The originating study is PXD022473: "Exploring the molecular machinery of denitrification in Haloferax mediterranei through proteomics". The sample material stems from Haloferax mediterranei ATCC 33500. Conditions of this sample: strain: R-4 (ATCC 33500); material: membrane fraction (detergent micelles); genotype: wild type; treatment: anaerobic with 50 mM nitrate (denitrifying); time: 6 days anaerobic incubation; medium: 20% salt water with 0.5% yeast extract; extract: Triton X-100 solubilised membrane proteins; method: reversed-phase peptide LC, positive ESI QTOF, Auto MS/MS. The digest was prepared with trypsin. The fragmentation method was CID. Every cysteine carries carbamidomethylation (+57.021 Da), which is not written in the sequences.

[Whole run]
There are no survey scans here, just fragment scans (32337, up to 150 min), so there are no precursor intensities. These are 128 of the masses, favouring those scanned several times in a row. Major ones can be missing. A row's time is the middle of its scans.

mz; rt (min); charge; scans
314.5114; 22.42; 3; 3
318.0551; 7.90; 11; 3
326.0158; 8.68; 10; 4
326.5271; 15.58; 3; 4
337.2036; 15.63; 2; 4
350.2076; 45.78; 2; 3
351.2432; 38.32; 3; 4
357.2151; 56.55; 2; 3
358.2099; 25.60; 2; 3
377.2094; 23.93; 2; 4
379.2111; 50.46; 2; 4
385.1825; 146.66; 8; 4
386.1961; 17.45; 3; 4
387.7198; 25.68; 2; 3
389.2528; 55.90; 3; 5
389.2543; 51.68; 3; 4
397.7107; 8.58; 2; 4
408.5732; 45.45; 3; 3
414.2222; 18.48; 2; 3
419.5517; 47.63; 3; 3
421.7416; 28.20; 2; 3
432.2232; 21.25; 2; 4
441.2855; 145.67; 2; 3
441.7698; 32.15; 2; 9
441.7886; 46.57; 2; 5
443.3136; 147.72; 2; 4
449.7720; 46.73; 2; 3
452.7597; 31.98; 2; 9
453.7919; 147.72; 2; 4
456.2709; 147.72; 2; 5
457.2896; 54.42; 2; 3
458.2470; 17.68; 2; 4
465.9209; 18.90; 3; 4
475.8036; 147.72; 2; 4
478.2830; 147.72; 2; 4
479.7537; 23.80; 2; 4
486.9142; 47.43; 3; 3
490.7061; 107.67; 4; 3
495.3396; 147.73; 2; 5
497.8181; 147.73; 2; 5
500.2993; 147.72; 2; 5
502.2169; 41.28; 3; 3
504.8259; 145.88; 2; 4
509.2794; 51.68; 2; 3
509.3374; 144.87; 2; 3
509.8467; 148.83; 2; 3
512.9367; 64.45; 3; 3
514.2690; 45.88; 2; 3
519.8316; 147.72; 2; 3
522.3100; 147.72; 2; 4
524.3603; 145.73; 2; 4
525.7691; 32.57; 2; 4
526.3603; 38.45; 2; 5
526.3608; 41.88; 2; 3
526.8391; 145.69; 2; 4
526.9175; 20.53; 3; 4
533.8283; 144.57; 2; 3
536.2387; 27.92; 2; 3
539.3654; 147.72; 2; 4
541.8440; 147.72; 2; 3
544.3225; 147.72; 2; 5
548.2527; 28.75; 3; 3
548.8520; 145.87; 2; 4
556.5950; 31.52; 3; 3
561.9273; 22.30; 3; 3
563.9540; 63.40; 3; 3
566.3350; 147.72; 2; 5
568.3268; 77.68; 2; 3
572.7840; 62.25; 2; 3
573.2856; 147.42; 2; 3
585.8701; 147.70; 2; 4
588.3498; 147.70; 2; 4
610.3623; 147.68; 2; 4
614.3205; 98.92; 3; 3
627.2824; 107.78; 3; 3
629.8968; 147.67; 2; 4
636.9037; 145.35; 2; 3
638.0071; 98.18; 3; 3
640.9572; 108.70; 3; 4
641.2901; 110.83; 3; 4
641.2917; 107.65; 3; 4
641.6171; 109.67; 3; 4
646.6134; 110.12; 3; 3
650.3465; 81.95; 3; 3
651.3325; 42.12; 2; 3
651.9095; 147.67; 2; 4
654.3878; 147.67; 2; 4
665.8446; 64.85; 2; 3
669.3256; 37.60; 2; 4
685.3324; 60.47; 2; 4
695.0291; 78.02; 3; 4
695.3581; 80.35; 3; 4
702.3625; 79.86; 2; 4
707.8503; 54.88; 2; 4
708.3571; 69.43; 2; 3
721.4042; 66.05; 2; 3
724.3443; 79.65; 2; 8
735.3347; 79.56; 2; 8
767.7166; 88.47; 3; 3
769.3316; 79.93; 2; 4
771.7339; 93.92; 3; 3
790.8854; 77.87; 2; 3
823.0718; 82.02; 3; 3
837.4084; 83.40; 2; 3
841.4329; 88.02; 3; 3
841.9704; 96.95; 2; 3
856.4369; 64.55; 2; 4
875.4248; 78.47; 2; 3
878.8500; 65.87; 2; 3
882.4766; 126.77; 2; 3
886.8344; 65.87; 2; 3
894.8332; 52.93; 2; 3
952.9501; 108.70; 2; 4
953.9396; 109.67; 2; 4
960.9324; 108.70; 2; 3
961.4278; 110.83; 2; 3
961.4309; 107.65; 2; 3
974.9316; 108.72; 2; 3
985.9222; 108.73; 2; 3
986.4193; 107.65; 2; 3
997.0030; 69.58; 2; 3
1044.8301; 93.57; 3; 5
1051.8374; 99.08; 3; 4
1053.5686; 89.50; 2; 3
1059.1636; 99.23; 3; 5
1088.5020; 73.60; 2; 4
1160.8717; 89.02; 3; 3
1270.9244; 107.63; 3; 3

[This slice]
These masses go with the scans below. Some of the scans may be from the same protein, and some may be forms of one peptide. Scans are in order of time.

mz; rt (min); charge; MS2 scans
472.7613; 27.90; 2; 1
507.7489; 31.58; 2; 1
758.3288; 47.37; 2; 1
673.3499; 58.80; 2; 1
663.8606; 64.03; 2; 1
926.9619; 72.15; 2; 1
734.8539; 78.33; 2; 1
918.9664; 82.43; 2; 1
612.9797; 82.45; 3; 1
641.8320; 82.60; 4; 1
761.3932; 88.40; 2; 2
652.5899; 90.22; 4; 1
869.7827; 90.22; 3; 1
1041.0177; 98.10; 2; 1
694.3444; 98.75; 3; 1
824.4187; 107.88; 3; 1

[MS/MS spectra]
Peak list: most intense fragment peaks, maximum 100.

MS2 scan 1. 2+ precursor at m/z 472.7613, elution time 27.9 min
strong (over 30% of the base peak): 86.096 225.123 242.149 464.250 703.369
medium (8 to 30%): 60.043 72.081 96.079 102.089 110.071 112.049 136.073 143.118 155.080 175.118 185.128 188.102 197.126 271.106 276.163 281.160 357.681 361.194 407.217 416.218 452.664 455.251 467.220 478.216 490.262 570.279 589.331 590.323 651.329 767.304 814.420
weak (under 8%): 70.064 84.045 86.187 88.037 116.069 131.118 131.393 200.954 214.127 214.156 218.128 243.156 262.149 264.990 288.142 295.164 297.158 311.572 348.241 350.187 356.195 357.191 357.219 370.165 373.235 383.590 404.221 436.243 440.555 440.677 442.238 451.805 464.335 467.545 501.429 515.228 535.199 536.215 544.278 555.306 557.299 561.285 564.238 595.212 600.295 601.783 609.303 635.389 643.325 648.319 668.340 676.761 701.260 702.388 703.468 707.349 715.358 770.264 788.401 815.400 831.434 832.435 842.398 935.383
Potential peptides:
1. IQNVDISR | 0.99
Peak labels:
| m/z | ion |
|---|---|
| 60.043 | immonium S |
| 72.081 | immonium V |
| 84.045 | immonium Q-17 |
| 86.096 | immonium L/I |
| 175.118 | y1 |
| 214.156 | a2 |
| 225.123 | b2-17 |
| 242.149 | b2 |
| 262.149 | y2 |
| 295.164 | y5^2+ |
| 356.195 | b3 |
| 357.219 | y3-18 |
| 407.217 | y7-18^2+ |
| 416.218 | y7^2+ |
| 455.251 | b4 |
| 464.250 | precursor-17^2+ |
| 490.262 | y4 |
| 570.279 | b5 |
| 589.331 | y5 |
| 703.369 | y6 |
| 814.420 | y7-17 |
| 831.434 | y7 |

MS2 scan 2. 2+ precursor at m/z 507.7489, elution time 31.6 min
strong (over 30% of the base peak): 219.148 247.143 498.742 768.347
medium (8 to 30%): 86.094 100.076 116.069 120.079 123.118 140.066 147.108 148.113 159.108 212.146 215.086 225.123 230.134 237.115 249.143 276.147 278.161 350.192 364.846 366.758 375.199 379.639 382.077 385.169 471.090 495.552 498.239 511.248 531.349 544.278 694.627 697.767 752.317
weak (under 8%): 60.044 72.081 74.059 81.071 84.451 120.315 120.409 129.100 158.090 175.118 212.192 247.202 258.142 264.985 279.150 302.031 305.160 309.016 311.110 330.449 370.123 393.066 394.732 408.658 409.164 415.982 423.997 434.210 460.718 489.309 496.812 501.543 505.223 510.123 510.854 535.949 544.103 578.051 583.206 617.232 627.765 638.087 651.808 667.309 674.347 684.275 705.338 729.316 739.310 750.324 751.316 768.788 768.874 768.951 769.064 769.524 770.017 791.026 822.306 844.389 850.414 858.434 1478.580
Potential peptides:
1. FVTYEEAR | 0.98
Peak labels:
| m/z | ion |
|---|---|
| 72.081 | immonium V |
| 74.059 | immonium T |
| 120.079 | immonium F |
| 158.090 | y1-17 |
| 175.118 | y1 |
| 219.148 | a2 |
| 247.143 | b2 |
| 375.199 | y3 |
| 434.210 | y7^2+ |
| 498.742 | precursor-18^2+ |
| 511.248 | b4 |
| 667.309 | y5 |
| 750.324 | y6-18 |
| 751.316 | b6-18 |
| 768.347 | y6 |

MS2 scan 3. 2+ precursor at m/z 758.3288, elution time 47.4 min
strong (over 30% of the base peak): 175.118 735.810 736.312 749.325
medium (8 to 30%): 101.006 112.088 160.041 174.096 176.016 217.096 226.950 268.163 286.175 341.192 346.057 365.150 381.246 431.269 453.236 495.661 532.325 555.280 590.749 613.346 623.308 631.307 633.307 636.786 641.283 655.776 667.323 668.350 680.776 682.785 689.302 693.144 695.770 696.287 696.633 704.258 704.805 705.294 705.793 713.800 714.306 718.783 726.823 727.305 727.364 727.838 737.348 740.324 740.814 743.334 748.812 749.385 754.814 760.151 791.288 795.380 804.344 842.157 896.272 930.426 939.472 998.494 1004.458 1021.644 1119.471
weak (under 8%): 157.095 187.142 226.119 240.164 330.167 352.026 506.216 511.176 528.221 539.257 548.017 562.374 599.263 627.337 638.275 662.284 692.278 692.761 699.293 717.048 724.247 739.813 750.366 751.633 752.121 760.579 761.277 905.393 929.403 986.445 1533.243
Potential peptides: no peptide assigned

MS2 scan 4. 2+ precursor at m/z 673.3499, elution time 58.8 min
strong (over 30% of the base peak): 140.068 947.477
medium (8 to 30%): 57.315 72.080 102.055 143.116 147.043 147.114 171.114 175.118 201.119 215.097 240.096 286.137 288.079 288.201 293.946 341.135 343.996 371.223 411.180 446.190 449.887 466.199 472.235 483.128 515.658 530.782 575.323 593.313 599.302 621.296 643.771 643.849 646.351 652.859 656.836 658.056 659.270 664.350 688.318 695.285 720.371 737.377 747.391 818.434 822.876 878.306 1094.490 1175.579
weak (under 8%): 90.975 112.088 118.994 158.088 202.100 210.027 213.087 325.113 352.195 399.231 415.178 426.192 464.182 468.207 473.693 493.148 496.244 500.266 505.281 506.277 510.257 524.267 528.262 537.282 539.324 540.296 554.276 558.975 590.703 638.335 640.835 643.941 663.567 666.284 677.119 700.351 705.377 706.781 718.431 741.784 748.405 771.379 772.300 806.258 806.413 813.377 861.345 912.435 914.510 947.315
Potential peptides:
1. AVDIEATAASELR | 0.99
Peak labels:
| m/z | ion |
|---|---|
| 72.080 | immonium V |
| 102.055 | immonium E |
| 112.088 | immonium R-17 |
| 143.116 | a2 |
| 171.114 | b2 |
| 175.118 | y1 |
| 286.137 | b3 |
| 288.201 | y2 |
| 399.231 | b4 |
| 500.266 | a5 |
| 510.257 | b5-18 |
| 528.262 | b5 |
| 530.782 | y10^2+ |
| 575.323 | y5 |
| 599.302 | b6 |
| 646.351 | y6 |
| 664.350 | precursor-18^2+ |
| 700.351 | b7 |
| 747.391 | y7 |
| 771.379 | b8 |
| 818.434 | y8 |
| 947.477 | y9 |
| 1175.579 | y11 |

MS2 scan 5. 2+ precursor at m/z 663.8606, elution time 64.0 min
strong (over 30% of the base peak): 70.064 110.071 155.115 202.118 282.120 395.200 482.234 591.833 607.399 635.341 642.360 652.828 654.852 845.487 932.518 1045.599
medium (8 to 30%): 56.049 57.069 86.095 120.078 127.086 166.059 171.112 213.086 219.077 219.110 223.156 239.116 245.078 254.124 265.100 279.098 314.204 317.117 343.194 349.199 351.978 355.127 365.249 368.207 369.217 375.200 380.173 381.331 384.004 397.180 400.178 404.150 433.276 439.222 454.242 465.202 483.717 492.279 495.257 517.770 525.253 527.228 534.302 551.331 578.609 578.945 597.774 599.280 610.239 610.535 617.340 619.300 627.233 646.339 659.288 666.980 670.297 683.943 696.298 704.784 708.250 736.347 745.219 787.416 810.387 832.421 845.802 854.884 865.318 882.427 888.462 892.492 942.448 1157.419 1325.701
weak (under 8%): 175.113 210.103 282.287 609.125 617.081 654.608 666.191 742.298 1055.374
Potential peptides:
1. (carb)-THLSPLTVPYR | 0.85
2. another sequence or form | 0.15
Peak labels:
| m/z | ion |
|---|---|
| 70.064 | immonium P |
| 86.095 | immonium L/I |
| 110.071 | immonium H |
| 254.124 | a2 |
| 282.120 | b2 |
| 314.204 | int(LTV) |
| 395.200 | b3 |
| 454.242 | a4 |
| 482.234 | b4 |
| 534.302 | y4 |
| 591.833 | y10^2+ |
| 617.340 | y5-18 |
| 654.852 | precursor-18^2+ |
| 845.487 | y7 |
| 892.492 | b8 |
| 932.518 | y8 |
| 1045.599 | y9 |

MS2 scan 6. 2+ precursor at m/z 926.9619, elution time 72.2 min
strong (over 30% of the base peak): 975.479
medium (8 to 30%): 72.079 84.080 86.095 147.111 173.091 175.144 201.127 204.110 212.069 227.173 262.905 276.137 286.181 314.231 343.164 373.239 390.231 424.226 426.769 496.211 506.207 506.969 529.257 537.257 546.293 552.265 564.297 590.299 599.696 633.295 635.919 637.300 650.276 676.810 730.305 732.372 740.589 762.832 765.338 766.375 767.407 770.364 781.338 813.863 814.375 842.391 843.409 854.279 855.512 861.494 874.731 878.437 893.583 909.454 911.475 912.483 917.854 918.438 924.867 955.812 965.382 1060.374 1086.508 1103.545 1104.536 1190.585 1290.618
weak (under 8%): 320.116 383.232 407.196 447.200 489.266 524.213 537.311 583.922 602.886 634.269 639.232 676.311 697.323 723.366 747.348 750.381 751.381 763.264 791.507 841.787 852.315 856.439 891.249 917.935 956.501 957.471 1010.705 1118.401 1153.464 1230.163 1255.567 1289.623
Potential peptides:
1. LLSSYWQPGEGM(ox)LVEK | 0.65
2. LLSSYWQP(ox)GEGMLVEK | 0.05
3. another sequence or form | 0.30
Same sequence; the site is what is uncertain.
Peak labels (first sequence):
| m/z | ion |
|---|---|
| 72.079 | immonium V |
| 84.080 | immonium K-17 |
| 86.095 | immonium L/I |
| 147.111 | y1 |
| 227.173 | b2 |
| 383.232 | b4-18 |
| 524.213 | int(SSYW) |
| 546.293 | b5-18 |
| 552.265 | y10^2+ |
| 564.297 | b5 |
| 732.372 | b6-18 |
| 750.381 | b6 |
| 770.364 | y13^2+ |
| 813.863 | y14^2+ |
| 878.437 | b7 |
| 911.475 | y9-64 |
| 912.483 | y9-64 iso1 |
| 917.935 | precursor-18^2+ |
| 918.438 | precursor-17^2+ |
| 957.471 | b8-18 |
| 975.479 | b8 |
| 1086.508 | y10-17 |
| 1103.545 | y10 |
| 1289.623 | y11 |

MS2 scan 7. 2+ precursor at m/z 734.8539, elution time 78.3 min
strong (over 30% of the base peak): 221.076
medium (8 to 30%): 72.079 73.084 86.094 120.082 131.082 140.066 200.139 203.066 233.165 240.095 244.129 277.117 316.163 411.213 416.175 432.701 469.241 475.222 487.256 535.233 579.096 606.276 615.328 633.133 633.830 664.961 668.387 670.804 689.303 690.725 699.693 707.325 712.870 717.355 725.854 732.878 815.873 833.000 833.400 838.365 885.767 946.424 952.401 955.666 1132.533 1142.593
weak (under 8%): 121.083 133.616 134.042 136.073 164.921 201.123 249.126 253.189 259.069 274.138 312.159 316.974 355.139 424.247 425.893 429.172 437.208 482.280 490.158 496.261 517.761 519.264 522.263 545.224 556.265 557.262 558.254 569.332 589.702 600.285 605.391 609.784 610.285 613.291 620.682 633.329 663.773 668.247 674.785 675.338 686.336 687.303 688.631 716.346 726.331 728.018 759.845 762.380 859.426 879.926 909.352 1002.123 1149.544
Potential peptides: no peptide assigned

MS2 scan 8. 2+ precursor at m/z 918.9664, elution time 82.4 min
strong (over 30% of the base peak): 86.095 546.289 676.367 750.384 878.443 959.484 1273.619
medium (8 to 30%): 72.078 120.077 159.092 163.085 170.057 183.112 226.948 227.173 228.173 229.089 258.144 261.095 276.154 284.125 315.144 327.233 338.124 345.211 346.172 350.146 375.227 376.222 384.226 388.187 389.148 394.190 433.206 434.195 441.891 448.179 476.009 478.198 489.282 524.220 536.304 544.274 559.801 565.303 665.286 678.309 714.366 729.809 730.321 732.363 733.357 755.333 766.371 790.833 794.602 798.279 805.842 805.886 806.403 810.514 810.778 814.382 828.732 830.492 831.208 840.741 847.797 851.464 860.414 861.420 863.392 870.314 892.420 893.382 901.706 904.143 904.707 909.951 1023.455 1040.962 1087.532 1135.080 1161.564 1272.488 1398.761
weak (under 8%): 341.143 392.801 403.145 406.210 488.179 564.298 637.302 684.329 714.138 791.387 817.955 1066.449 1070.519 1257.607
Potential peptides:
1. LLSSYWQPGEGMLVEK | 0.85
2. another sequence or form | 0.15
Peak labels:
| m/z | ion |
|---|---|
| 72.078 | immonium V |
| 86.095 | immonium L/I |
| 159.092 | immonium W |
| 227.173 | b2 |
| 258.144 | y2-18 |
| 276.154 | y2 |
| 284.125 | int(PGE) |
| 341.143 | int(PGEG) |
| 375.227 | y3 |
| 536.304 | a5 |
| 544.274 | y10^2+ |
| 546.289 | b5-18 |
| 564.298 | b5 |
| 676.367 | y6 |
| 732.363 | b6-18 |
| 750.384 | b6 |
| 805.886 | y14^2+ |
| 860.414 | b7-18 |
| 861.420 | b7-17 |
| 878.443 | b7 |
| 909.951 | precursor-18^2+ |
| 959.484 | y9 |
| 1070.519 | y10-17 |
| 1087.532 | y10 |
| 1161.564 | b10 |
| 1273.619 | y11 |

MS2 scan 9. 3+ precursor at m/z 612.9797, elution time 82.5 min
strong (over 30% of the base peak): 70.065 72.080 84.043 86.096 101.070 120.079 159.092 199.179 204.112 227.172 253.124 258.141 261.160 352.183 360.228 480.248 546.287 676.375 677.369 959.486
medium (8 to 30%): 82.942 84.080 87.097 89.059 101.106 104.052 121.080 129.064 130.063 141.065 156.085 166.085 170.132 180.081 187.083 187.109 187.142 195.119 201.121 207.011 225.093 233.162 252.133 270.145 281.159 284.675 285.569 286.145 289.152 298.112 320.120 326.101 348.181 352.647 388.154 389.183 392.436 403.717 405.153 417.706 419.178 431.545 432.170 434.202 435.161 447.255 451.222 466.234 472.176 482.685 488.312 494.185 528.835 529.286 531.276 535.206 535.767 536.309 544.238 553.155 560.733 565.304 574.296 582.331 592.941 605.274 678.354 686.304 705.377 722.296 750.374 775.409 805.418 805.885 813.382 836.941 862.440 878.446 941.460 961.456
Same neutral mass as scan 8, in a different charge state and at about the same time. Shared peaks include scan 8's b7, y6, y9 and y14^2+.
Potential peptides:
1. LLSSYWQPGEGMLVEK | 0.90
Peak labels:
| m/z | ion |
|---|---|
| 70.065 | immonium P |
| 72.080 | immonium V |
| 84.080 | immonium K-17 |
| 86.096 | immonium L/I |
| 104.052 | immonium M |
| 159.092 | immonium W |
| 199.179 | a2 |
| 451.222 | int(LSSY) |
| 480.248 | y9^2+ |
| 488.312 | y4 |
| 535.767 | y10-17^2+ |
| 676.375 | y6 |
| 805.418 | y7 |
| 805.885 | y14^2+ |
| 862.440 | y8 |
| 878.446 | b7 |
| 959.486 | y9 |

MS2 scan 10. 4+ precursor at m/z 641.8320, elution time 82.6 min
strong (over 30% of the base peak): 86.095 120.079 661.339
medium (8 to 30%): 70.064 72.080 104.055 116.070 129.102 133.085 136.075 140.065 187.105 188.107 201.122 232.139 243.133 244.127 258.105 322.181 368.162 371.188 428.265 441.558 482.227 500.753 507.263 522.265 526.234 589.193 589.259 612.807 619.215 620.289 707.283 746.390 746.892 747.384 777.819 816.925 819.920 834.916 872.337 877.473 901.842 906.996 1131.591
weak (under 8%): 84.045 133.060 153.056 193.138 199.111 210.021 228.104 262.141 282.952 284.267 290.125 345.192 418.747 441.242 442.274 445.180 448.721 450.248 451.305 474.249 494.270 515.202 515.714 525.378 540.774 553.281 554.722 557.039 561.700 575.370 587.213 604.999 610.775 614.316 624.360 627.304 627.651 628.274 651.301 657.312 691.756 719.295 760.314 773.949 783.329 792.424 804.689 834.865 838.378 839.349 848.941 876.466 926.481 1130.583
Potential peptides:
1. VDKPQSGTLFGIPYNFERPSVGR | 0.90
Peak labels:
| m/z | ion |
|---|---|
| 70.064 | immonium P |
| 72.080 | immonium V |
| 84.045 | immonium E-18 |
| 86.095 | immonium L/I |
| 120.079 | immonium F |
| 136.075 | immonium Y |
| 187.105 | a2 |
| 232.139 | y2 |
| 244.127 | int(SVG) |
| 441.242 | int(KPQS) |
| 474.249 | y8^2+ |
| 522.265 | y9-18^2+ |
| 612.807 | y10^2+ |
| 661.339 | y11^2+ |
| 746.390 | y13^2+ |
| 746.892 | y13^2+ iso1 |
| 819.920 | y14^2+ |
| 876.466 | y15^2+ |
| 926.481 | b9 |
| 1130.583 | b11 |

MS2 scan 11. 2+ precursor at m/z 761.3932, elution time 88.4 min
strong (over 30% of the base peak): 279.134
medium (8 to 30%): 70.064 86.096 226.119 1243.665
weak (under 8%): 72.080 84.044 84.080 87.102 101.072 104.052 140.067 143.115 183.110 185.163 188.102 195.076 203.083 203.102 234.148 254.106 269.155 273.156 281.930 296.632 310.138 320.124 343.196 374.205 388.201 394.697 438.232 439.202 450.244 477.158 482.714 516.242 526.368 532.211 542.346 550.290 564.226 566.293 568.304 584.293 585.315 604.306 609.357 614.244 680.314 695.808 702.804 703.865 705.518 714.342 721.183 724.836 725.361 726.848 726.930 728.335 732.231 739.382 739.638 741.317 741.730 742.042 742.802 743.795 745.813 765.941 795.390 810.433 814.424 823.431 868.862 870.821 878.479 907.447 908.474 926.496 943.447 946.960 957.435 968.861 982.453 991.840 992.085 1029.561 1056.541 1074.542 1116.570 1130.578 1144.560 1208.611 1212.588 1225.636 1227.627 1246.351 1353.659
Potential peptides:
1. VDKPQSGTLFGIPY | 0.40
2. another sequence or form | 0.60
Peak labels:
| m/z | ion |
|---|---|
| 70.064 | immonium P |
| 72.080 | immonium V |
| 84.044 | immonium Q-17 |
| 84.080 | immonium K-17 |
| 86.096 | immonium L/I |
| 101.072 | immonium Q |
| 226.119 | int(PQ) |
| 279.134 | y2 |
| 343.196 | b3 |
| 374.205 | y3-18 |
| 550.290 | b5-18 |
| 568.304 | b5 |
| 795.390 | b8-18 |
| 810.433 | y7 |
| 908.474 | b9-18 |
| 926.496 | b9 |
| 1056.541 | b10-17 |
| 1130.578 | b11 |
| 1225.636 | b12-18 |
| 1243.665 | b12 |

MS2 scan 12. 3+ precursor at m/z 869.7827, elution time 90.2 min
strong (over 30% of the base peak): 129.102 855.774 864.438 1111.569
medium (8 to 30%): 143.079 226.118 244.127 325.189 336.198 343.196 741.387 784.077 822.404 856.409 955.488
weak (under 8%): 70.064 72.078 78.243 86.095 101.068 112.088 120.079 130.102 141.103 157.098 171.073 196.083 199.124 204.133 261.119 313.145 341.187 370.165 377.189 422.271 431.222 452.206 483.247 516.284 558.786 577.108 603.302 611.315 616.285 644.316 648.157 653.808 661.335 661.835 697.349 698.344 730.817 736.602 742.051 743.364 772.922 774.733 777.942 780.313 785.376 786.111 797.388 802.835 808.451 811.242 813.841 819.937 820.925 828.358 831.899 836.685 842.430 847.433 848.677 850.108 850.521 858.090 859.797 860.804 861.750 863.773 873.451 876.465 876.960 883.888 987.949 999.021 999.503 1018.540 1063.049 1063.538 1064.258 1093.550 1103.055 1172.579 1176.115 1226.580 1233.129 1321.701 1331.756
Potential peptides:
1. (carb)-VDKPQSGTLFGIPYNFERPSVGR | 0.35
2. another sequence or form | 0.65
Peak labels:
| m/z | ion |
|---|---|
| 70.064 | immonium P |
| 72.078 | immonium V |
| 86.095 | immonium L/I |
| 112.088 | immonium R-17 |
| 120.079 | immonium F |
| 143.079 | b1 |
| 226.118 | int(SVG-18) |
| 244.127 | int(SVG) |
| 336.198 | y6^2+ |
| 483.247 | b4 |
| 558.786 | b10^2+ |
| 611.315 | b5 |
| 661.335 | y11^2+ |
| 661.835 | y11^2+ iso1 |
| 698.344 | b6 |
| 784.077 | y21^3+ |
| 819.937 | y14^2+ |
| 822.404 | b15-17^2+ |
| 856.409 | b8 |
| 863.773 | precursor-18^3+ |
| 876.465 | y15^2+ |
| 876.960 | y15^2+ iso1 |
| 955.488 | y17^2+ |
| 999.021 | y18^2+ |
| 1063.049 | y19^2+ |
| 1103.055 | y20-17^2+ |
| 1111.569 | y20^2+ |
| 1233.129 | y22^2+ |

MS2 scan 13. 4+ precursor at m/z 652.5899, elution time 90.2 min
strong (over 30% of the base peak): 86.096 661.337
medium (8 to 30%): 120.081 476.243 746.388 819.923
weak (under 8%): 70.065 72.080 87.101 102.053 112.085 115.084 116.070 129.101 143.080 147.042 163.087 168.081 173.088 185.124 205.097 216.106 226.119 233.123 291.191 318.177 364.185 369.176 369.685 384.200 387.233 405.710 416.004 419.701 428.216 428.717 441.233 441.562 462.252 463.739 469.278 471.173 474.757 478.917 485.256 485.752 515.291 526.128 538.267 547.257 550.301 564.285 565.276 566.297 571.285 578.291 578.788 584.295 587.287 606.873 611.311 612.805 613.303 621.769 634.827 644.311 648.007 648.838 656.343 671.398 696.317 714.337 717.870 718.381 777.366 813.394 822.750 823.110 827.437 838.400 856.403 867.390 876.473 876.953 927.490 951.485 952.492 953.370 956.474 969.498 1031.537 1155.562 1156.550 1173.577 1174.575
Potential peptides:
1. (carb)-VDKPQSGTLFGIPYNFERPSVGR | 0.30
2. another sequence or form | 0.70
Peak labels:
| m/z | ion |
|---|---|
| 70.065 | immonium P |
| 72.080 | immonium V |
| 86.096 | immonium L/I |
| 87.101 | immonium L/I iso1 |
| 120.081 | immonium F |
| 143.080 | b1 |
| 205.097 | int(FG) |
| 226.119 | int(PQ) |
| 233.123 | b4-18^2+ |
| 369.176 | b3-17 |
| 419.701 | b8-18^2+ |
| 428.717 | b8^2+ |
| 441.233 | y11^3+ |
| 476.243 | b9-18^2+ |
| 478.917 | y12^3+ |
| 485.256 | b9^2+ |
| 515.291 | y5 |
| 578.291 | b11-18^2+ |
| 578.788 | b11-17^2+ |
| 611.311 | b5 |
| 612.805 | y10^2+ |
| 634.827 | b12-18^2+ |
| 661.337 | y11^2+ |
| 671.398 | y6 |
| 717.870 | y12^2+ |
| 746.388 | y13^2+ |
| 819.923 | y14^2+ |
| 838.400 | b8-18 |
| 856.403 | b8 |
| 876.473 | y15^2+ |
| 951.485 | b9-18 |
| 952.492 | b9-17 |
| 969.498 | b9 |
| 1155.562 | b11-18 |
| 1156.550 | b11-17 |
| 1173.577 | b11 |
| 1174.575 | b11 iso1 |

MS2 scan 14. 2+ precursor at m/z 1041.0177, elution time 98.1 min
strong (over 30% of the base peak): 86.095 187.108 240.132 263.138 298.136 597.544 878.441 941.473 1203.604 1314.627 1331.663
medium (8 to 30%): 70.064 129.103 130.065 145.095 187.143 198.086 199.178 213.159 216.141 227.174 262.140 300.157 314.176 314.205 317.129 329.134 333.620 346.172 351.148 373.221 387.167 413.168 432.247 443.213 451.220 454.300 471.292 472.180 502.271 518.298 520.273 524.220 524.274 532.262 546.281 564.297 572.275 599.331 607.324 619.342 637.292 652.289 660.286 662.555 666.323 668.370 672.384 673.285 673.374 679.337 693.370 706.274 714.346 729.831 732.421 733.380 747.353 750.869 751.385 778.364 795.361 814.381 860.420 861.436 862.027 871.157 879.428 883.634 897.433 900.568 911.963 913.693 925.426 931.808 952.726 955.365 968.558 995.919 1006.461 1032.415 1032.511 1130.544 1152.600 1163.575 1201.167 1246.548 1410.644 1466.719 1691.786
Relative to scan 8, the neutral mass is about 244.10 Da heavier. Recurring here: that scan's b2, b5 and b7. Shifted by that mass: that scan's y3 to 619.342 (y5 here), y9 to 1203.604 (y11 here), y10 to 1331.663 (y12 here).
Potential peptides:
1. LLSSYWQPGEGMLVEKPF | 0.90
Peak labels:
| m/z | ion |
|---|---|
| 70.064 | immonium P |
| 86.095 | immonium L/I |
| 199.178 | a2 |
| 227.174 | b2 |
| 263.138 | y2 |
| 314.205 | b3 |
| 373.221 | y3-18 |
| 451.220 | int(LSSY) |
| 502.271 | y4-18 |
| 520.273 | y4 |
| 564.297 | b5 |
| 619.342 | y5 |
| 732.421 | y6 |
| 750.869 | y13-17^2+ |
| 860.420 | b7-18 |
| 878.441 | b7 |
| 1032.511 | b9 |
| 1203.604 | y11 |
| 1314.627 | y12-17 |
| 1331.663 | y12 |

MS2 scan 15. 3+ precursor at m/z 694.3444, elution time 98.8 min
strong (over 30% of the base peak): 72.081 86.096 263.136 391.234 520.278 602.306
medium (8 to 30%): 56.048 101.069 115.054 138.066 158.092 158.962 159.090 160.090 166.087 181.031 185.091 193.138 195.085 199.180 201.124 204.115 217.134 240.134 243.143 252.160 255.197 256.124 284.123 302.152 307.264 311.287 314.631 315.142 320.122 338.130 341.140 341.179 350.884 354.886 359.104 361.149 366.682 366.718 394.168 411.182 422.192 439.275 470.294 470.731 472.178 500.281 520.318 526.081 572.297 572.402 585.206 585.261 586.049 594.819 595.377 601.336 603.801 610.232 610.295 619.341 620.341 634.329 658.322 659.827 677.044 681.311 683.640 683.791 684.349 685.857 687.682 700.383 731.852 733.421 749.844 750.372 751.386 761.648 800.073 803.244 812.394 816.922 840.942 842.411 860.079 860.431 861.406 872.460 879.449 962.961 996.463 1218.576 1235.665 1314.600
Same neutral mass as scan 14, in a different charge state. Recurring here: that scan's y2, y4 and y5.
Potential peptides:
1. LLSSYWQPGEGMLVEKPF | 0.90
Peak labels:
| m/z | ion |
|---|---|
| 72.081 | immonium V |
| 86.096 | immonium L/I |
| 101.069 | immonium Q |
| 159.090 | immonium W |
| 166.087 | y1 |
| 199.180 | a2 |
| 263.136 | y2 |
| 284.123 | int(PGE) |
| 302.152 | int(GML) |
| 366.718 | y6^2+ |
| 391.234 | y3 |
| 470.294 | int(LVEK) |
| 520.278 | y4 |
| 601.336 | y5-18 |
| 602.306 | y11^2+ |
| 619.341 | y5 |
| 750.372 | b6 |
| 860.431 | b7-18 |
| 861.406 | b7-17 |
| 1218.576 | b11 |

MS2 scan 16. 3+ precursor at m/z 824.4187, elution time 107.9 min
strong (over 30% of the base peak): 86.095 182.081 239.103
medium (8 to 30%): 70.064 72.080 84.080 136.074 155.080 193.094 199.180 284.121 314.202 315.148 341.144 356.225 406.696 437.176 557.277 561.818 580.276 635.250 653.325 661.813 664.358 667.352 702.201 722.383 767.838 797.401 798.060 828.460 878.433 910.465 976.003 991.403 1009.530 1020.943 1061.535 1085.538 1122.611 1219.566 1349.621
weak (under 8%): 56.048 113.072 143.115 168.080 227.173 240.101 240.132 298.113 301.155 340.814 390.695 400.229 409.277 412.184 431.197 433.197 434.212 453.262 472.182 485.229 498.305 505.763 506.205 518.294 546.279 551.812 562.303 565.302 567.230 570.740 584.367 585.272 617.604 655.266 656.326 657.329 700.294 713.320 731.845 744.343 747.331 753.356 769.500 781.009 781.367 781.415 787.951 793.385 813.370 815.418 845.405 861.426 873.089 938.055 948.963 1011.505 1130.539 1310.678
Relative to scan 14, the neutral mass is about 390.21 Da heavier. The peaks in common include scan 14's b2, b3 and b7. Shifted by that mass: scan 14's y6 to 1122.611 (y10 here).
Potential peptides:
1. LLSSYWQPGEGMLVEKPFGIGY | 0.99
Peak labels:
| m/z | ion |
|---|---|
| 70.064 | immonium P |
| 72.080 | immonium V |
| 84.080 | immonium K-17 |
| 86.095 | immonium L/I |
| 136.074 | immonium Y |
| 155.080 | int(PG) |
| 182.081 | y1 |
| 199.180 | a2 |
| 227.173 | b2 |
| 239.103 | y2 |
| 284.121 | int(PGE) |
| 314.202 | b3 |
| 341.144 | int(PGEG) |
| 412.184 | int(QPGE) |
| 431.197 | int(EGML) |
| 472.182 | int(PGEGM) |
| 561.818 | y10^2+ |
| 653.325 | y6 |
| 781.415 | y7 |
| 797.401 | y15^2+ |
| 861.426 | y16^2+ |
| 878.433 | b7 |
| 910.465 | y8 |
| 1009.530 | y9 |
| 1122.611 | y10 |
| 1310.678 | y12 |
| 1349.621 | b12 |

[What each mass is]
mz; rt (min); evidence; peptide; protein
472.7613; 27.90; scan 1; IQNVDISR; Membrane protein (I3R358)
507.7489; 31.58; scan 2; FVTYEEAR; Membrane protein (I3R358)
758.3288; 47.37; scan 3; unknown; -
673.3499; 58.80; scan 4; AVDIEATAASELR; Membrane protein (I3R358)
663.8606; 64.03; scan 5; (carb)-THLSPLTVPYR; Membrane protein (I3R358)
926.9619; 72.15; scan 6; LLSSYWQPGEGM(ox)LVEK (uncertain); DUF5808 domain-containing protein (I3R618), if the peptide is right
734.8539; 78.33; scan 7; unknown; -
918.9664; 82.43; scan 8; LLSSYWQPGEGMLVEK; DUF5808 domain-containing protein (I3R618)
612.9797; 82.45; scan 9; LLSSYWQPGEGMLVEK; DUF5808 domain-containing protein (I3R618)
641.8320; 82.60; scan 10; VDKPQSGTLFGIPYNFERPSVGR; DUF5808 domain-containing protein (I3R618)
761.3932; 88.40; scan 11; VDKPQSGTLFGIPY (only a guess); DUF5808 domain-containing protein (I3R618), if the peptide is right
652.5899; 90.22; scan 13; (carb)-VDKPQSGTLFGIPYNFERPSVGR (only a guess); DUF5808 domain-containing protein (I3R618), if the peptide is right
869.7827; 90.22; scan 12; (carb)-VDKPQSGTLFGIPYNFERPSVGR (only a guess); DUF5808 domain-containing protein (I3R618), if the peptide is right
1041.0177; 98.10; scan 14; LLSSYWQPGEGMLVEKPF; DUF5808 domain-containing protein (I3R618)
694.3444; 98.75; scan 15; LLSSYWQPGEGMLVEKPF; DUF5808 domain-containing protein (I3R618)
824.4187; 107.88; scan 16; LLSSYWQPGEGMLVEKPFGIGY; DUF5808 domain-containing protein (I3R618)

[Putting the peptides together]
- Scans 1, 2, 4 and 5: 4 peptides of Membrane protein (HFX_0949, I3R358). These scans cover residues 2-12, 94-101, 129-136 and 465-477 of its 646 residues.
- Scans 8, 9, 10, 14, 15 and 16: 4 peptides of DUF5808 domain-containing protein (HFX_1985, I3R618). These scans cover residues 2-46 of its 91 residues. Scans 6, 11, 12 and 13 may belong here too.